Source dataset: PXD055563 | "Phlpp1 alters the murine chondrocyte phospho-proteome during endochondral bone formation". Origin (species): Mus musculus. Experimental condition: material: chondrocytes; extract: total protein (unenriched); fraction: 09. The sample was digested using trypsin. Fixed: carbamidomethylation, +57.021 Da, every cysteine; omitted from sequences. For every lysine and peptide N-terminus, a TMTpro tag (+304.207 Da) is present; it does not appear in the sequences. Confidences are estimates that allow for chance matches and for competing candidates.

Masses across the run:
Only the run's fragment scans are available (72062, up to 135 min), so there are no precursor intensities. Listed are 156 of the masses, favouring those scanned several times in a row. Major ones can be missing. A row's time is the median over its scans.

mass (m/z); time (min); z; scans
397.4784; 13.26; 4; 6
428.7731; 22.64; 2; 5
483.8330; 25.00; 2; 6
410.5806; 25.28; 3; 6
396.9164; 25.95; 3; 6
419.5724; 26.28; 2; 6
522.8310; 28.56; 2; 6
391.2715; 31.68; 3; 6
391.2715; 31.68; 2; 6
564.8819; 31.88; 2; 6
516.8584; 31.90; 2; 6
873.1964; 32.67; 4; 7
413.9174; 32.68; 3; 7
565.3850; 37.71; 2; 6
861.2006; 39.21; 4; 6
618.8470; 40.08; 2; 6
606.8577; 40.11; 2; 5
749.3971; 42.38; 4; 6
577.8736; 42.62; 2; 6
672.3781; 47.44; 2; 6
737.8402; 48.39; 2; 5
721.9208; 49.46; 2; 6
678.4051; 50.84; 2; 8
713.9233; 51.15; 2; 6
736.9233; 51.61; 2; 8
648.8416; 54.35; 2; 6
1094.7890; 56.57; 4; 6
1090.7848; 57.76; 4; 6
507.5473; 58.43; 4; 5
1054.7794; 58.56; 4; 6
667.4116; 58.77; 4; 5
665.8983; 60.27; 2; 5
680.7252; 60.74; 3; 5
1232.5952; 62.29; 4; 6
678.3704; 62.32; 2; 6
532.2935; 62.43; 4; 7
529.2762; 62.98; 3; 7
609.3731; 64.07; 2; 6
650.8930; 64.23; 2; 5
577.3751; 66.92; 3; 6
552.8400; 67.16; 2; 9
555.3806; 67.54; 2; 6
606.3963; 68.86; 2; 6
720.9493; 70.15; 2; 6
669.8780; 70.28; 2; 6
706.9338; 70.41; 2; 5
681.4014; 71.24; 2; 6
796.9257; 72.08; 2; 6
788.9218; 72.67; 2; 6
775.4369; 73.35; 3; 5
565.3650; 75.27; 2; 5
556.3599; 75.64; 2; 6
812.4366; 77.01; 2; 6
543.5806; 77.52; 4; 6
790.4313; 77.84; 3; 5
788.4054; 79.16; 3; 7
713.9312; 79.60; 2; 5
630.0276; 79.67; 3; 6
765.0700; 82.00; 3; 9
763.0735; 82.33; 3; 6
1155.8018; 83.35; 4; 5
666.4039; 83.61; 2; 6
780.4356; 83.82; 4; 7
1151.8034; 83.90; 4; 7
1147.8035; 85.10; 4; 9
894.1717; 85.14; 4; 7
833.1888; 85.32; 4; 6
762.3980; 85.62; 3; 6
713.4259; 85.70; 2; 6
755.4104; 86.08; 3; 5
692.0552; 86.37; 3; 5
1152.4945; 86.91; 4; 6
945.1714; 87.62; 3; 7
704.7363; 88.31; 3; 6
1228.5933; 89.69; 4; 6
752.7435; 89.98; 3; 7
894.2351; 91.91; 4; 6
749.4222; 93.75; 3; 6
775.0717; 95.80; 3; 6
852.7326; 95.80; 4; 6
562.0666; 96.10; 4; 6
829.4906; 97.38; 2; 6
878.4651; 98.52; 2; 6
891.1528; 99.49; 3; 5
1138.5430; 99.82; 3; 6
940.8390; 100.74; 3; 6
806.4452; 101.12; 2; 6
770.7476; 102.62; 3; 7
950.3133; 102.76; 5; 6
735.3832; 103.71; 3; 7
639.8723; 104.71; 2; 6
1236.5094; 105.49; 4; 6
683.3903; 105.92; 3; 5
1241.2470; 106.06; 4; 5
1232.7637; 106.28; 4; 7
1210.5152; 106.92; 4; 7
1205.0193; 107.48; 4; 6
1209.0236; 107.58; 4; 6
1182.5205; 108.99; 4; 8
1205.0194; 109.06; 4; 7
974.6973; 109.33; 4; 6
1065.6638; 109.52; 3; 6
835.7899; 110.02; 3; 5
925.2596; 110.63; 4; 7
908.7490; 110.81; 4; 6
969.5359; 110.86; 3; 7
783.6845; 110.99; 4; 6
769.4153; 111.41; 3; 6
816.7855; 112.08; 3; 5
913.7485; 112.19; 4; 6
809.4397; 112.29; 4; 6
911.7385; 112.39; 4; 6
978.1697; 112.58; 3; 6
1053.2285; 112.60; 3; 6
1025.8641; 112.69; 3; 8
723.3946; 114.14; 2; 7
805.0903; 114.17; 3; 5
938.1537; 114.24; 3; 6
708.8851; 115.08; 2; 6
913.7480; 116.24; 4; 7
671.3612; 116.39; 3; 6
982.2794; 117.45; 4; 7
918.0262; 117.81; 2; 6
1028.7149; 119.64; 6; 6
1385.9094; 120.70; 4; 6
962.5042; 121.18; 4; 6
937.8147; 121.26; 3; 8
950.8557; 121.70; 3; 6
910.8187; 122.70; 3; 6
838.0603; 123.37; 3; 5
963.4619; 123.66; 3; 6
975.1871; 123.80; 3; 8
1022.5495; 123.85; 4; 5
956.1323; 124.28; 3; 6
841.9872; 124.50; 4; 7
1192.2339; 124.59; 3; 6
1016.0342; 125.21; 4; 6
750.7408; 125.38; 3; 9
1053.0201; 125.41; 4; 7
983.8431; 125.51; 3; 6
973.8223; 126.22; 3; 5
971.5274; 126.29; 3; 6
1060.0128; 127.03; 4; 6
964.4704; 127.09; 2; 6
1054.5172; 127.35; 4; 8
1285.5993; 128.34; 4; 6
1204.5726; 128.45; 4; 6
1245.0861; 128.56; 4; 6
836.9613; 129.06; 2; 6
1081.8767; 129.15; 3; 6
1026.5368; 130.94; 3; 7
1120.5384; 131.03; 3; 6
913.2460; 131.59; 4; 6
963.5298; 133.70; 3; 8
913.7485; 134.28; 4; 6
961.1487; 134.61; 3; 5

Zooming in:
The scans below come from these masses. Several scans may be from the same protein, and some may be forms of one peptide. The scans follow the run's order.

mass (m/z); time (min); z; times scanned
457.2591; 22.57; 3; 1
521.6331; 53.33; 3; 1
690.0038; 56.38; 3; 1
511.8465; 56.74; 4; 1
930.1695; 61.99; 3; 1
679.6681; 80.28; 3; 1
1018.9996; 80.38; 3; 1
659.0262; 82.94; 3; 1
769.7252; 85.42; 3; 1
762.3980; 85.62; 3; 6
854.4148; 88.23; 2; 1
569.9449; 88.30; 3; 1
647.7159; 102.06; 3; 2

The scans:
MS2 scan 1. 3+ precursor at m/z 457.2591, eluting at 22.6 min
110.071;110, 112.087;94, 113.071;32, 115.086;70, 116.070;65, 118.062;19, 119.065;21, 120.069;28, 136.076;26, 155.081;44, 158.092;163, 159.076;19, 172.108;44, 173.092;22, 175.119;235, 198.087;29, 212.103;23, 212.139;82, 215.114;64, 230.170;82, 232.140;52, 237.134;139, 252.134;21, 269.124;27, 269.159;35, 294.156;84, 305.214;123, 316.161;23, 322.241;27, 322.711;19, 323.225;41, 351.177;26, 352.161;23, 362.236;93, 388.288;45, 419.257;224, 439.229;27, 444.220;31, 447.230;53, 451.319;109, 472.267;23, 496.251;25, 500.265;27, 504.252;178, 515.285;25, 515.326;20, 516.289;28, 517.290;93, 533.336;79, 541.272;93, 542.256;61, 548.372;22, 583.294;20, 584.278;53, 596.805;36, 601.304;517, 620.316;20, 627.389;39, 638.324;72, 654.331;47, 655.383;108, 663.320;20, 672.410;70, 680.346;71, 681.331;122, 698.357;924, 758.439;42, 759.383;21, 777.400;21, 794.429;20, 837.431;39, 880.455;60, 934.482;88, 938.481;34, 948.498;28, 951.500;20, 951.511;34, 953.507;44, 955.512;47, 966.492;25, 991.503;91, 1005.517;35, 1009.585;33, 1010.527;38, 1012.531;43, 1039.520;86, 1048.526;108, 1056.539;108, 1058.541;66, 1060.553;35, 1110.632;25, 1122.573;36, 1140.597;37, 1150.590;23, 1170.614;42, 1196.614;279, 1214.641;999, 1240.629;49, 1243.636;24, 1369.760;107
Peptide: GGPRPPGGGTGR
P(correct): 99%
Annotated peaks:
mz,ion
112.087,immonium R-17
155.081,internal GP
158.092,y(1)-17
159.076,internal GT
175.119,y(1)
212.103,internal PGG
215.114,y(2)-17
232.140,y(2)
252.134,internal PPG
269.124,internal PGGG
305.214,tag ion
316.161,y(3)-17
362.236,b(1)
419.257,b(2)
447.230,y(5)
496.251,y(11)-17^2
504.252,y(6)
583.294,y(7)-18
584.278,y(7)-17
601.304,y(7)
655.383,b(4)-17
672.410,b(4)
680.346,y(8)-18
681.331,y(8)-17
698.357,y(8)
837.431,y(9)-17
934.482,y(10)-17
951.511,y(10)
991.503,y(11)-17
1369.760,p

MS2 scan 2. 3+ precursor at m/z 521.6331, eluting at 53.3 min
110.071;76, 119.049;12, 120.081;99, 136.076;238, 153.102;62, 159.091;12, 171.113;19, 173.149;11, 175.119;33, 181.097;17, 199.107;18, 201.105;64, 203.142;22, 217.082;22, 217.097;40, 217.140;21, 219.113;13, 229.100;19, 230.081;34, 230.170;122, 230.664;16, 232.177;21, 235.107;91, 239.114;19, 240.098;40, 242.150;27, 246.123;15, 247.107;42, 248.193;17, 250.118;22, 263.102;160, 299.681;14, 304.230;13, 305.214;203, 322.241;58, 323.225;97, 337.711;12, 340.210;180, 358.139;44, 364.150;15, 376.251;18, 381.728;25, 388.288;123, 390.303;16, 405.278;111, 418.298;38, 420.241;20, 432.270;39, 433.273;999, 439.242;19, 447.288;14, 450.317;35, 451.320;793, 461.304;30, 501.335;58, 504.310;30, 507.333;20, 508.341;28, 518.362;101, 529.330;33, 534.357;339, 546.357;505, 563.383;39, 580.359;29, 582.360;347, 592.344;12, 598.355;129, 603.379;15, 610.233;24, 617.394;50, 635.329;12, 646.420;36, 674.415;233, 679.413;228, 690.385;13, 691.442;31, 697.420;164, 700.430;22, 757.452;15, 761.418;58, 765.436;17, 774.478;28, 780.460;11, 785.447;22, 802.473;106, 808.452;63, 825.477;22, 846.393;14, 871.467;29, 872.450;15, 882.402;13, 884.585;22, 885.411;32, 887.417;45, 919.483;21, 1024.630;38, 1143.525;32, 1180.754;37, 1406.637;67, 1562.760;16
Peptide: QIQQYM(+15.99)K
P(correct): 99%
Annotated peaks:
mz,ion
136.076,immonium Y
242.150,internal IQ
299.681,y(2)^2
305.214,tag ion
405.278,a(1)
433.273,b(1)
451.320,y(1)
518.362,a(2)
529.330,b(2)-17
534.357,y(2)-64
546.357,b(2)
598.355,y(2)
646.420,a(3)
674.415,b(3)
697.420,y(3)-64
761.418,y(3)
774.478,a(4)
785.447,b(4)-17
802.473,b(4)
825.477,y(4)-64
871.467,y(4)-18
872.450,y(4)-17

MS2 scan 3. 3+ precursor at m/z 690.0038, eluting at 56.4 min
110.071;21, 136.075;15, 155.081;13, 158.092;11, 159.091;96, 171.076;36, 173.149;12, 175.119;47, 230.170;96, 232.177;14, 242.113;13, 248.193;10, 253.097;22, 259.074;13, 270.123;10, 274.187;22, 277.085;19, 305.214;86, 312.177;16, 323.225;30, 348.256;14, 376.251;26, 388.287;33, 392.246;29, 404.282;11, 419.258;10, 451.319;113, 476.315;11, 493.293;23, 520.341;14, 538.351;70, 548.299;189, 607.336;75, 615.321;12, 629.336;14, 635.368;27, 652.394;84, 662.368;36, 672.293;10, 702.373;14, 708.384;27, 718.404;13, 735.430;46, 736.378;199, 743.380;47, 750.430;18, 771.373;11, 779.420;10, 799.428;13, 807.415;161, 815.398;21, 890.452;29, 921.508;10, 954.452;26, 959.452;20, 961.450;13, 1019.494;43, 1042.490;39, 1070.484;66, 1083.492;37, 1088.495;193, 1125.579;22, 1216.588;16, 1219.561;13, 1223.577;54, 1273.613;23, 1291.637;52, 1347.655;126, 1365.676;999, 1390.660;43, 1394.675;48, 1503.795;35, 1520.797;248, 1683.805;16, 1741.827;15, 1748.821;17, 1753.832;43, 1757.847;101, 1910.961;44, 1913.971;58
Peptide: STNEAM(+15.99)EWM(+15.99)NSK
P(correct): 99%
Annotated peaks:
mz,ion
159.091,immonium W
305.214,tag ion
392.246,b(1)
451.319,y(1)
493.293,b(2)
520.341,y(2)-18
538.351,y(2)
607.336,b(3)
635.368,y(3)-17
652.394,y(3)
708.384,a(4)
735.430,y(4)-64
736.378,b(4)
779.420,a(5)
799.428,y(4)
807.415,b(5)
890.452,b(6)-64
921.508,y(5)-64
954.452,b(6)
1019.494,b(7)-64
1083.492,b(7)

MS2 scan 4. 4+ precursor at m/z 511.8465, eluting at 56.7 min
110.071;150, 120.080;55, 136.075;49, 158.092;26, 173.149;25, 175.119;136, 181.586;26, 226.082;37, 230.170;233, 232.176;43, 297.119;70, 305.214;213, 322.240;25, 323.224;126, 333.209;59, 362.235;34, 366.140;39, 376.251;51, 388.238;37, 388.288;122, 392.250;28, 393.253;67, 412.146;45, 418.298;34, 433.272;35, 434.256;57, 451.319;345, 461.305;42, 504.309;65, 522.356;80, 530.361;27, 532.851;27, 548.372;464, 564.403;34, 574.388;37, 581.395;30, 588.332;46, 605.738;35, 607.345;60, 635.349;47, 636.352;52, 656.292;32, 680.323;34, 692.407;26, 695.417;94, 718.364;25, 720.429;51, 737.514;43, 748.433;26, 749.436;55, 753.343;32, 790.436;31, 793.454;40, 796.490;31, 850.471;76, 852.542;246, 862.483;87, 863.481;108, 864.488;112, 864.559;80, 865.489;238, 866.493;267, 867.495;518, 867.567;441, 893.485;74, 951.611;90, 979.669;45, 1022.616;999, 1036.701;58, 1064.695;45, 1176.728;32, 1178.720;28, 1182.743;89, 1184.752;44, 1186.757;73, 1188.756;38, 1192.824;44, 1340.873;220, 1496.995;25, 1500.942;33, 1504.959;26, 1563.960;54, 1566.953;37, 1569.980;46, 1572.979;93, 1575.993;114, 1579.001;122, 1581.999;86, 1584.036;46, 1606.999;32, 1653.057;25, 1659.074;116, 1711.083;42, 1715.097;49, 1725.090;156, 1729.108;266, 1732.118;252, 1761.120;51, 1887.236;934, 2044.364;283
Peptide: KDVIKPK
P(correct): 90%
Annotated peaks:
mz,ion
305.214,tag ion
451.319,y(1)
530.361,y(2)-18
532.851,b(4)^2
548.372,y(2)
737.514,b(1)
852.542,b(2)
951.611,b(3)
1036.701,a(4)
1064.695,b(4)
1192.824,y(5)
1496.995,b(5)
2044.364,p

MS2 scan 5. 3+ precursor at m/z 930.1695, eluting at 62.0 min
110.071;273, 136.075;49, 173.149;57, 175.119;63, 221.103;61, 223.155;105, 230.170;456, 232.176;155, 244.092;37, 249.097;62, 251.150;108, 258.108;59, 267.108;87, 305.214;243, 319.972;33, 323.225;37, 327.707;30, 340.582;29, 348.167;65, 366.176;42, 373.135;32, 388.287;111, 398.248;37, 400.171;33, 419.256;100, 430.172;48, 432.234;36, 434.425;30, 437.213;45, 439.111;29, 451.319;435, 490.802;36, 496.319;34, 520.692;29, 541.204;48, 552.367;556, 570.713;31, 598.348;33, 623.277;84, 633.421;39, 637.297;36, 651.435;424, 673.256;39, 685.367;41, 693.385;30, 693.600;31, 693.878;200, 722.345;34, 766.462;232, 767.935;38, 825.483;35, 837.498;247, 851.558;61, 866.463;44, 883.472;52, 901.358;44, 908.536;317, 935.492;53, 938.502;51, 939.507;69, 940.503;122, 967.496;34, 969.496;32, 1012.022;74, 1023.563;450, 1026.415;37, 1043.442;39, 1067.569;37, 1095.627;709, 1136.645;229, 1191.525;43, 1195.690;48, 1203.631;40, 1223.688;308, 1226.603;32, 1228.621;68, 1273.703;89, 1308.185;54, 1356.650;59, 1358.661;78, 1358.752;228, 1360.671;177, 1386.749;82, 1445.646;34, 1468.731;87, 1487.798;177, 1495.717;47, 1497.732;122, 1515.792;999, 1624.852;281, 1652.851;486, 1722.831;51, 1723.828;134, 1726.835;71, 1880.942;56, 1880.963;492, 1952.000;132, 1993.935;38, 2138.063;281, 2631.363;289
Peptide: NKEDQYEHLDAADVTK
P(correct): 99%
Annotated peaks:
mz,ion
110.071,immonium H
136.075,immonium Y
223.155,internal HL-28
244.092,internal DQ
249.097,internal EH-18
251.150,internal HL
258.108,internal DAA
267.108,internal EH
305.214,tag ion
366.176,internal HLD
373.135,internal EDQ
419.256,b(1)
430.172,internal YEH
437.213,internal HLDA
451.319,y(1)
490.802,b(3)^2
552.367,y(2)
633.421,y(3)-18
651.435,y(3)
685.367,b(6)-17^2
693.878,b(6)^2
766.462,y(4)
837.498,y(5)
851.558,b(2)
883.472,b(9)^2
908.536,y(6)
967.496,b(11)-18^2
1012.022,b(12)^2
1023.563,y(7)
1095.627,b(4)
1136.645,y(8)
1195.690,a(5)
1223.688,b(5)
1273.703,y(9)
1358.752,a(6)
1386.749,b(6)
1487.798,a(7)
1515.792,b(7)
1624.852,a(8)
1652.851,b(8)
1880.963,b(10)
1952.000,b(11)
2138.063,b(13)

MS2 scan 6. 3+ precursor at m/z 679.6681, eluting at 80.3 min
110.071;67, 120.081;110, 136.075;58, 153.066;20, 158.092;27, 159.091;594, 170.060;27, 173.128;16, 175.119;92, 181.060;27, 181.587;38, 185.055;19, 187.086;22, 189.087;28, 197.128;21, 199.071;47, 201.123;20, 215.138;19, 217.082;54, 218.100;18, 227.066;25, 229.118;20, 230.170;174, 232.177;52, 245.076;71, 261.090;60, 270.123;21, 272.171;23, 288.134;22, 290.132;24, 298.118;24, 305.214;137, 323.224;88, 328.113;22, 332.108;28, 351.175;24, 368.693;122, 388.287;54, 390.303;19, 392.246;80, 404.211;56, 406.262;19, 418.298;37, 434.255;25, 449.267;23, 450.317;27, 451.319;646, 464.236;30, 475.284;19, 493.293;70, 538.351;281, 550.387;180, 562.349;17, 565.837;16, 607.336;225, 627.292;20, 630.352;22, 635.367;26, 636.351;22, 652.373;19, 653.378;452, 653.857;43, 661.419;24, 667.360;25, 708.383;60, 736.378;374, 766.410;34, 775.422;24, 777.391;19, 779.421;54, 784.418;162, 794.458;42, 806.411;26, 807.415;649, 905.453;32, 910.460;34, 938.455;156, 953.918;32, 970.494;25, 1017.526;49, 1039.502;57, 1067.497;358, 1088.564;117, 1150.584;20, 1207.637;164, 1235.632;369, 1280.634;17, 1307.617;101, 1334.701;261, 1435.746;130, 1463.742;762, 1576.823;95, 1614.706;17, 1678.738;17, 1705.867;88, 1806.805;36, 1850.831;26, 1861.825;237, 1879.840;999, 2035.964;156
Relative to scan 3, this peptide measures about 31.01 Da lighter. Recurring here: that scan's b(1), b(2), b(3), b(4), b(5), y(1) and y(2).
Peptide: STNEAMEWMN(+0.98)SK
P(correct): 99%
Annotated peaks:
mz,ion
159.091,immonium W
305.214,tag ion
392.246,b(1)
451.319,y(1)
475.284,b(2)-18
493.293,b(2)
538.351,y(2)
607.336,b(3)
635.367,y(3)-18
636.351,y(3)-17
653.378,y(3)
708.383,a(4)
736.378,b(4)
766.410,y(4)-18
779.421,a(5)
784.418,y(4)
807.415,b(5)
910.460,a(6)
938.455,b(6)
970.494,y(5)
1039.502,a(7)
1067.497,b(7)

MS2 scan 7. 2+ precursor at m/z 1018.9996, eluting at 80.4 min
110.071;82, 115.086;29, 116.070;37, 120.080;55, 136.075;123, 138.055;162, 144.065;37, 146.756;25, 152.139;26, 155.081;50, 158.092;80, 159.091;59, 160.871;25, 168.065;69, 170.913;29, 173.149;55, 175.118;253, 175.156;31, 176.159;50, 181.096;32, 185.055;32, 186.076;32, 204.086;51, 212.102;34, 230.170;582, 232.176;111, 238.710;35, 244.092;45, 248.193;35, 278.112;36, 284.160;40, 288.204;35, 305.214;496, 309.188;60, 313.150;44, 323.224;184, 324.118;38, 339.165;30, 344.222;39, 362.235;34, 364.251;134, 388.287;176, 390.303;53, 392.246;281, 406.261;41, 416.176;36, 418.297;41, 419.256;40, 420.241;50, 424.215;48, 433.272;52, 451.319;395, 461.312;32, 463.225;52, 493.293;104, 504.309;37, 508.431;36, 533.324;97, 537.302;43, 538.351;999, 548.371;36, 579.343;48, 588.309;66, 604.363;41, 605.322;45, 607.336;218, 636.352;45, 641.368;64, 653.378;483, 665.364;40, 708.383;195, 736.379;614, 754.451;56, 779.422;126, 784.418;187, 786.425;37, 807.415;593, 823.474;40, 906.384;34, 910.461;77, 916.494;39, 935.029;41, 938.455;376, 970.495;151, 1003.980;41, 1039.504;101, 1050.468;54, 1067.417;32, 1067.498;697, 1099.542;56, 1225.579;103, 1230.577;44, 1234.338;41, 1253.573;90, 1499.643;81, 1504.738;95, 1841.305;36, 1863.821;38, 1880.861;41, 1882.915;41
Same neutral mass as scan 6, at another charge and at about the same time. Shared peaks include that scan's b(5), b(6), b(7), y(1), y(2), y(3), y(4) and y(5).
Peptide: STNEAMEWMN(+0.98)SK
P(correct): 99%
Annotated peaks:
mz,ion
159.091,immonium W
244.092,internal NE
305.214,tag ion
364.251,a(1)
392.246,b(1)
416.176,internal TNEA
451.319,y(1)
493.293,b(2)
538.351,y(2)
579.343,a(3)
607.336,b(3)
636.352,y(3)-17
653.378,y(3)
708.383,a(4)
736.379,b(4)
779.422,a(5)
784.418,y(4)
807.415,b(5)
910.461,a(6)
938.455,b(6)
970.495,y(5)
1039.504,a(7)
1050.468,b(7)-17
1067.498,b(7)
1099.542,y(6)
1225.579,a(8)
1230.577,y(7)
1253.573,b(8)
1499.643,b(10)

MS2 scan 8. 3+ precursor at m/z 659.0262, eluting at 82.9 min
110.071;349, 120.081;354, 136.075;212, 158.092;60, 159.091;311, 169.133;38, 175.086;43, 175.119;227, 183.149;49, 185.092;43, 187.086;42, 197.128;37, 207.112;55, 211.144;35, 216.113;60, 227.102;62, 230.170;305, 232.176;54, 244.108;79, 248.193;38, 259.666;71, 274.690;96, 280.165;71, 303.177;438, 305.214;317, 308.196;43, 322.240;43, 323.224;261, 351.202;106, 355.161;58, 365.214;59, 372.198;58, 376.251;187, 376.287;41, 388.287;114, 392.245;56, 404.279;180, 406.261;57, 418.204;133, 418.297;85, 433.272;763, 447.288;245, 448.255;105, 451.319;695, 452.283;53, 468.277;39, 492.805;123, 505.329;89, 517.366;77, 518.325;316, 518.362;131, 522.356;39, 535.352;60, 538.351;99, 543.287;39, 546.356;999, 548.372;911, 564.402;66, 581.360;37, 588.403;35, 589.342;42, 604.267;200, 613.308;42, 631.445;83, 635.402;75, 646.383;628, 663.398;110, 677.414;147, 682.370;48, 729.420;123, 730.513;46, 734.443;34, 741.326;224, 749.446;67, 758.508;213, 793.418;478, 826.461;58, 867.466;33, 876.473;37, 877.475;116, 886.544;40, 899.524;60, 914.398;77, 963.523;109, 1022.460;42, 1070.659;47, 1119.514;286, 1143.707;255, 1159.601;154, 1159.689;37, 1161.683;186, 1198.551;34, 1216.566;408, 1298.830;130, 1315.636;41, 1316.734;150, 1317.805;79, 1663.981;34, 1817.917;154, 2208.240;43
Peptide: AAAQM(+15.99)IGWYDPK
P(correct): 99%
Annotated peaks:
mz,ion
136.075,immonium Y
159.091,immonium W
274.690,y(2)^2
305.214,tag ion
376.251,b(1)
447.288,b(2)
451.319,y(1)
518.325,b(3)
548.372,y(2)
646.383,b(4)
663.398,y(3)
729.420,b(5)-64
793.418,b(5)
826.461,y(4)
899.524,b(7)-64
963.523,b(7)

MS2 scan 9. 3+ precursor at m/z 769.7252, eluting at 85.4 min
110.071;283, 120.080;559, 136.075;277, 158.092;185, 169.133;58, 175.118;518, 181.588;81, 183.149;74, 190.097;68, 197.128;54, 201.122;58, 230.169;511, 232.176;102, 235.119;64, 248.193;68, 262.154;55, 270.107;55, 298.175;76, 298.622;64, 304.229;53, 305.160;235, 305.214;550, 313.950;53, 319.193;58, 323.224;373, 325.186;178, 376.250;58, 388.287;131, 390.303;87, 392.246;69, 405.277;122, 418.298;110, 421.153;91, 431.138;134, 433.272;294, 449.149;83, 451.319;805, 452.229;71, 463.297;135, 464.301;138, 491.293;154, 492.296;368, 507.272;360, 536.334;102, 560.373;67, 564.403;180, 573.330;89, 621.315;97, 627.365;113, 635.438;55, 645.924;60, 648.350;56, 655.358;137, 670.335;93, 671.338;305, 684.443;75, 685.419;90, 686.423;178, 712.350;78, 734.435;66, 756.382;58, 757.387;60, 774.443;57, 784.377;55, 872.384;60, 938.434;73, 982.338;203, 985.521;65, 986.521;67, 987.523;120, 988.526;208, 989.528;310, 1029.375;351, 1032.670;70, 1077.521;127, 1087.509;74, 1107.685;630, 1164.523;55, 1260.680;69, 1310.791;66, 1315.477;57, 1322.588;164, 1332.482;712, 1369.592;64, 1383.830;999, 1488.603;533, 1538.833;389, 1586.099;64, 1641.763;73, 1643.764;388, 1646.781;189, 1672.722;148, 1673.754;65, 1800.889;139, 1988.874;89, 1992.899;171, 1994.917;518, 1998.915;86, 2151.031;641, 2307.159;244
Peptide: SDGGYTYDTSDLAAIK with a sodium ion in place of a proton (+21.982 Da); the site is not settled
P(correct): 40%
Annotated peaks:
mz,ion
136.075,immonium Y
305.214,tag ion
392.246,b(1)
451.319,y(1)
507.272,b(2)
564.403,y(2)
621.315,b(4)
635.438,y(3)
756.382,a(5)
784.377,b(5)
1488.603,b(11)
1672.722,b(13)
1800.889,y(14)
2307.159,p

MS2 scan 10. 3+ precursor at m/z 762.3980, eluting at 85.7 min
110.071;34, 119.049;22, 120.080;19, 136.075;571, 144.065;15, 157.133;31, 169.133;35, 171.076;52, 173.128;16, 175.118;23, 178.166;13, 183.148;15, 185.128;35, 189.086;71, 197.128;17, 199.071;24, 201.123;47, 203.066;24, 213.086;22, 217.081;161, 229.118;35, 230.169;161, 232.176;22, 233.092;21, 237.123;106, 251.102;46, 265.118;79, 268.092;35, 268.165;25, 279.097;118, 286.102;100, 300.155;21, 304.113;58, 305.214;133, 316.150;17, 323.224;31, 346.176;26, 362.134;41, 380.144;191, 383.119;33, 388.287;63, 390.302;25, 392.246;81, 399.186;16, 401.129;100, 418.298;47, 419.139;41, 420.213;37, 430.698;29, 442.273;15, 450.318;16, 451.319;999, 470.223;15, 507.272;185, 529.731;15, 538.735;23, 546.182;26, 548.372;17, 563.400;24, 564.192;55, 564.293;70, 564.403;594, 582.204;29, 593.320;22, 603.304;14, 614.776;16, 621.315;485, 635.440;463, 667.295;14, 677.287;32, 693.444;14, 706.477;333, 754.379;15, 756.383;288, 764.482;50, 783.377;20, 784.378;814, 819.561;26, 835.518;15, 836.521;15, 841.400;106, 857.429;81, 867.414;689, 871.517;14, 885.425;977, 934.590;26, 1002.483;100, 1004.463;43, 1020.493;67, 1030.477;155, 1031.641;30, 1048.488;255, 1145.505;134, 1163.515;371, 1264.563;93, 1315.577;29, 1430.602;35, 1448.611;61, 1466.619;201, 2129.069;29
Peptide: SDGGYTYDTSDLAAIK
P(correct): 99%
Annotated peaks:
mz,ion
136.075,immonium Y
157.133,internal LA-28
171.076,internal TS-18
185.128,internal LA
189.086,internal TS
199.071,internal DT-18
201.123,internal DL-28
203.066,internal SD
217.081,internal DT
229.118,internal DL
237.123,internal YT-28
251.102,internal YD-28
265.118,internal YT
279.097,internal YD
286.102,internal DTS-18
300.155,internal DLA
304.113,internal DTS
305.214,tag ion
316.150,internal SDL
362.134,internal TYD-18
380.144,internal TYD
392.246,b(1)
419.139,internal DTSD
451.319,y(1)
507.272,b(2)
564.293,b(3)
564.403,y(2)
593.320,a(4)
603.304,b(4)-18
621.315,b(4)
635.440,y(3)
706.477,y(4)
756.383,a(5)
784.378,b(5)
819.561,y(5)
857.429,a(6)
867.414,b(6)-18
885.425,b(6)
934.590,y(6)
1020.493,a(7)
1030.477,b(7)-18
1048.488,b(7)
1145.505,b(8)-18
1163.515,b(8)
1264.563,b(9)
1448.611,b(11)-18
1466.619,b(11)

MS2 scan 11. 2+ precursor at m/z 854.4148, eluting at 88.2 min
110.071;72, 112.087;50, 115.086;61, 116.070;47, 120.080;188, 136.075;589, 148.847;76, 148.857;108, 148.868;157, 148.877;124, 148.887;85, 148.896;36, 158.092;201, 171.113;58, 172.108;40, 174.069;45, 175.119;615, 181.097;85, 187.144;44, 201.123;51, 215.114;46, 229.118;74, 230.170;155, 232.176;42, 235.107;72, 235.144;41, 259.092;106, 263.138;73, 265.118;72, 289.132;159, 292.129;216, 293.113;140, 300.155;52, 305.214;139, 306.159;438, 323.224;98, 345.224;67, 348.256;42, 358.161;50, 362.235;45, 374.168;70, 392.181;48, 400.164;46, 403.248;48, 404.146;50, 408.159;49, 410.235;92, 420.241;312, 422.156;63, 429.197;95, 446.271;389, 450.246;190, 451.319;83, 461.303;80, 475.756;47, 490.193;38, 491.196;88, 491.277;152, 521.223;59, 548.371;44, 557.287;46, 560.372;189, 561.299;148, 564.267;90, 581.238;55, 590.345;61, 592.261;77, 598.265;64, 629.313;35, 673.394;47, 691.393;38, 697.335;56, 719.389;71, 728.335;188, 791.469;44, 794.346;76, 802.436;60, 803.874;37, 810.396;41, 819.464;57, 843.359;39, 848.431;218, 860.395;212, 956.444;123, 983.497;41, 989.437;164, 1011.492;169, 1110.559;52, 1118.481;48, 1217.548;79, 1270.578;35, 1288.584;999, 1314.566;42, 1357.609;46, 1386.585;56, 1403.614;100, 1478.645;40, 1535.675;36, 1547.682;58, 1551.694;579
Peptide: N(+0.98)AVEEYVYEMR
P(correct): 99%
Annotated peaks:
mz,ion
112.087,immonium R-17
136.075,immonium Y
158.092,y(1)-17
171.113,internal AV
175.119,y(1)
201.123,internal VE-28
229.118,internal VE
235.144,internal YV-28
259.092,internal EE
263.138,internal YV
265.118,internal EY-28
289.132,y(2)-17
293.113,internal EY
300.155,internal AVE
305.214,tag ion
306.159,y(2)
358.161,internal VEE
374.168,internal EYV-18
392.181,internal EYV
404.146,internal EEY-18
420.241,b(1)
422.156,internal EEY
429.197,internal AVEE
491.277,b(2)
521.223,internal VEEY
581.238,y(4)-17
590.345,b(3)
598.265,y(4)
691.393,a(4)
697.335,y(5)
719.389,b(4)
848.431,b(5)
860.395,y(6)
983.497,a(6)
989.437,y(7)
1011.492,b(6)
1110.559,b(7)
1118.481,y(8)
1217.548,y(9)
1270.578,y(10)-18
1288.584,y(10)

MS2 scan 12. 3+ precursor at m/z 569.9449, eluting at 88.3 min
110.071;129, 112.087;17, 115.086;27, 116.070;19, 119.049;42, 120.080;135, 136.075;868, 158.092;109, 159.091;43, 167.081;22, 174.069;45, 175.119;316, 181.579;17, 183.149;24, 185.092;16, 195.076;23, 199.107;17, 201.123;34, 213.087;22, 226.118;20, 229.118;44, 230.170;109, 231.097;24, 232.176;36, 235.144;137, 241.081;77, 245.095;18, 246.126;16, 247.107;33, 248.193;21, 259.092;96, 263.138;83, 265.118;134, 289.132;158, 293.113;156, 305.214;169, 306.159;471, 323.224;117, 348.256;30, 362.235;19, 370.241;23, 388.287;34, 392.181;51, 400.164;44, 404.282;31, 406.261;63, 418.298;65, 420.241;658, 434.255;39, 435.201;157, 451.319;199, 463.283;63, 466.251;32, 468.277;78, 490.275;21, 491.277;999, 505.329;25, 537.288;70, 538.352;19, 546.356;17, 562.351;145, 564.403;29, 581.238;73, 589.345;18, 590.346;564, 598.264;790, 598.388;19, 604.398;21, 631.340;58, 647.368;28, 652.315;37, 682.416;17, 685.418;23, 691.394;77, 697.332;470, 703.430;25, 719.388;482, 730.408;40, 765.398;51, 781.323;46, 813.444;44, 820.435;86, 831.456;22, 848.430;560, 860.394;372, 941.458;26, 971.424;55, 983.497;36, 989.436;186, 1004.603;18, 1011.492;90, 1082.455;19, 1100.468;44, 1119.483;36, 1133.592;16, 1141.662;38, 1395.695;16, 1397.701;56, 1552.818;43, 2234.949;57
Same neutral mass as scan 11, in a different charge state and at about the same time. The peaks in common include scan 11's b(5), b(6), y(1), y(2), y(4), y(5), y(6) and y(7).
Peptide: N(+0.98)AVEEYVYEMR
P(correct): 99%
Annotated peaks:
mz,ion
112.087,immonium R-17
136.075,immonium Y
158.092,y(1)-17
175.119,y(1)
201.123,internal VE-28
229.118,internal VE
231.097,internal EE-28
235.144,internal YV-28
241.081,internal EE-18
259.092,internal EE
263.138,internal YV
265.118,internal EY-28
289.132,y(2)-17
293.113,internal EY
305.214,tag ion
306.159,y(2)
392.181,internal EYV
420.241,b(1)
435.201,y(3)
463.283,a(2)
491.277,b(2)
562.351,a(3)
581.238,y(4)-17
590.346,b(3)
598.264,y(4)
691.394,a(4)
697.332,y(5)
719.388,b(4)
820.435,a(5)
848.430,b(5)
860.394,y(6)
971.424,y(7)-18
983.497,a(6)
989.436,y(7)
1011.492,b(6)
1100.468,y(8)-18

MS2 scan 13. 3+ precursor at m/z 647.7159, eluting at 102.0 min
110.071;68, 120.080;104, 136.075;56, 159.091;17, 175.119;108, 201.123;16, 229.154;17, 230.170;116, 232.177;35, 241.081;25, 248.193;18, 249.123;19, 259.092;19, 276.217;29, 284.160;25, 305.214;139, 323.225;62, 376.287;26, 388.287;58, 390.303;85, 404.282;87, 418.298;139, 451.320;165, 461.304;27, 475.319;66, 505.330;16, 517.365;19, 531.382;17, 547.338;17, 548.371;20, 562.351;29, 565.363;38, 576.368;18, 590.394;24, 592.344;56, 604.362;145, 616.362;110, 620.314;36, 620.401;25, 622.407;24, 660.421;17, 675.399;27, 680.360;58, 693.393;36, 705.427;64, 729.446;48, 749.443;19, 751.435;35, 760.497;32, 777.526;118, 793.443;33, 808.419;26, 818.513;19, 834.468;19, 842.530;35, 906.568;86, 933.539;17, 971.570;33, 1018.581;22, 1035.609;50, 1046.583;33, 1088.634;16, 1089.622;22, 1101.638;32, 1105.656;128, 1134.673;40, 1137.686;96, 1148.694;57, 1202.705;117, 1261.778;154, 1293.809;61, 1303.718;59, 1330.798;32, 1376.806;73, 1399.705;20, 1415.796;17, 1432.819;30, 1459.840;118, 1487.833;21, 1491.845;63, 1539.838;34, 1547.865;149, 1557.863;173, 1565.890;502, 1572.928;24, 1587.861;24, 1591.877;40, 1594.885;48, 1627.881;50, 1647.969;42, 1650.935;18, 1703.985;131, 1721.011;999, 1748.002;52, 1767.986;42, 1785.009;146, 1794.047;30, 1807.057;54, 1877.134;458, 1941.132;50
Peptide: LM(+15.99)DLLEEGLKR
P(correct): 90%
Annotated peaks:
mz,ion
175.119,y(1)
305.214,tag ion
390.303,a(1)
418.298,b(1)
590.394,y(2)-17
616.362,b(3)-64
680.360,b(3)
729.446,b(4)-64
760.497,y(4)-17
777.526,y(4)
793.443,b(4)
842.530,b(5)-64
906.568,y(5)
971.570,b(6)-64
1018.581,y(6)-17
1035.609,y(6)
1148.694,y(7)
1261.778,y(8)
1376.806,y(9)
1459.840,y(10)-64
1941.132,p
Apparently also in the isolation window: VGMLLDEASGVNK, 3+, precursor 647.70. Ions: y(1) 451.320, b(2) 461.304, y(2) 565.363, b(3) 592.344, b(4) 705.427, b(5) 818.513, b(6) 933.539

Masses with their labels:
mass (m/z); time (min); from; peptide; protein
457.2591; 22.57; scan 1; GGPRPPGGGTGR; Rbm34
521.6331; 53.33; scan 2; QIQQYM(+15.99)K; Hspa4
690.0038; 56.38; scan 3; STNEAM(+15.99)EWM(+15.99)NSK; Hspa4
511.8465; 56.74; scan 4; KDVIKPK; Rbm34
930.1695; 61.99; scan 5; NKEDQYEHLDAADVTK; Hspa4
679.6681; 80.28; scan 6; STNEAMEWMN(+0.98)SK; Hspa4
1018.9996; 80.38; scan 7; STNEAMEWMN(+0.98)SK; Hspa4
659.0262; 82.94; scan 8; AAAQM(+15.99)IGWYDPK; Rars1
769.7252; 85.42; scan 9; SDGGYTYDTSDLAAIK, carrying a sodium ion in place of a proton (+21.982 Da) at an undetermined site (only a guess); Rars1, if the peptide is right
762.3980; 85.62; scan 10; SDGGYTYDTSDLAAIK; Rars1
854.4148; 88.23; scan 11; N(+0.98)AVEEYVYEMR; Hspa4
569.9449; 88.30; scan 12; N(+0.98)AVEEYVYEMR; Hspa4
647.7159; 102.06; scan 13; LM(+15.99)DLLEEGLKR; Rars1

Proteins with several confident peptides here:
- Scans 1 and 4: 2 peptides of RNA-binding protein 34 (Rbm34, Q8C5L7). These scans cover residues 42-53 and 383-389 of its 442 residues.
- Scans 2, 3, 5, 6, 7, 11 and 12: 4 peptides of Heat shock 70 kDa protein 4 (Hspa4, Q61316). These scans cover residues 620-630, 706-712, 719-734 and 738-749 of its 841 residues.
- Scans 8, 10 and 13: 3 peptides of Arginine--tRNA ligase, cytoplasmic (Rars1, Q9D0I9). These scans cover residues 378-393, 421-432 and 462-472 of its 660 residues. Scan 9 may belong here too.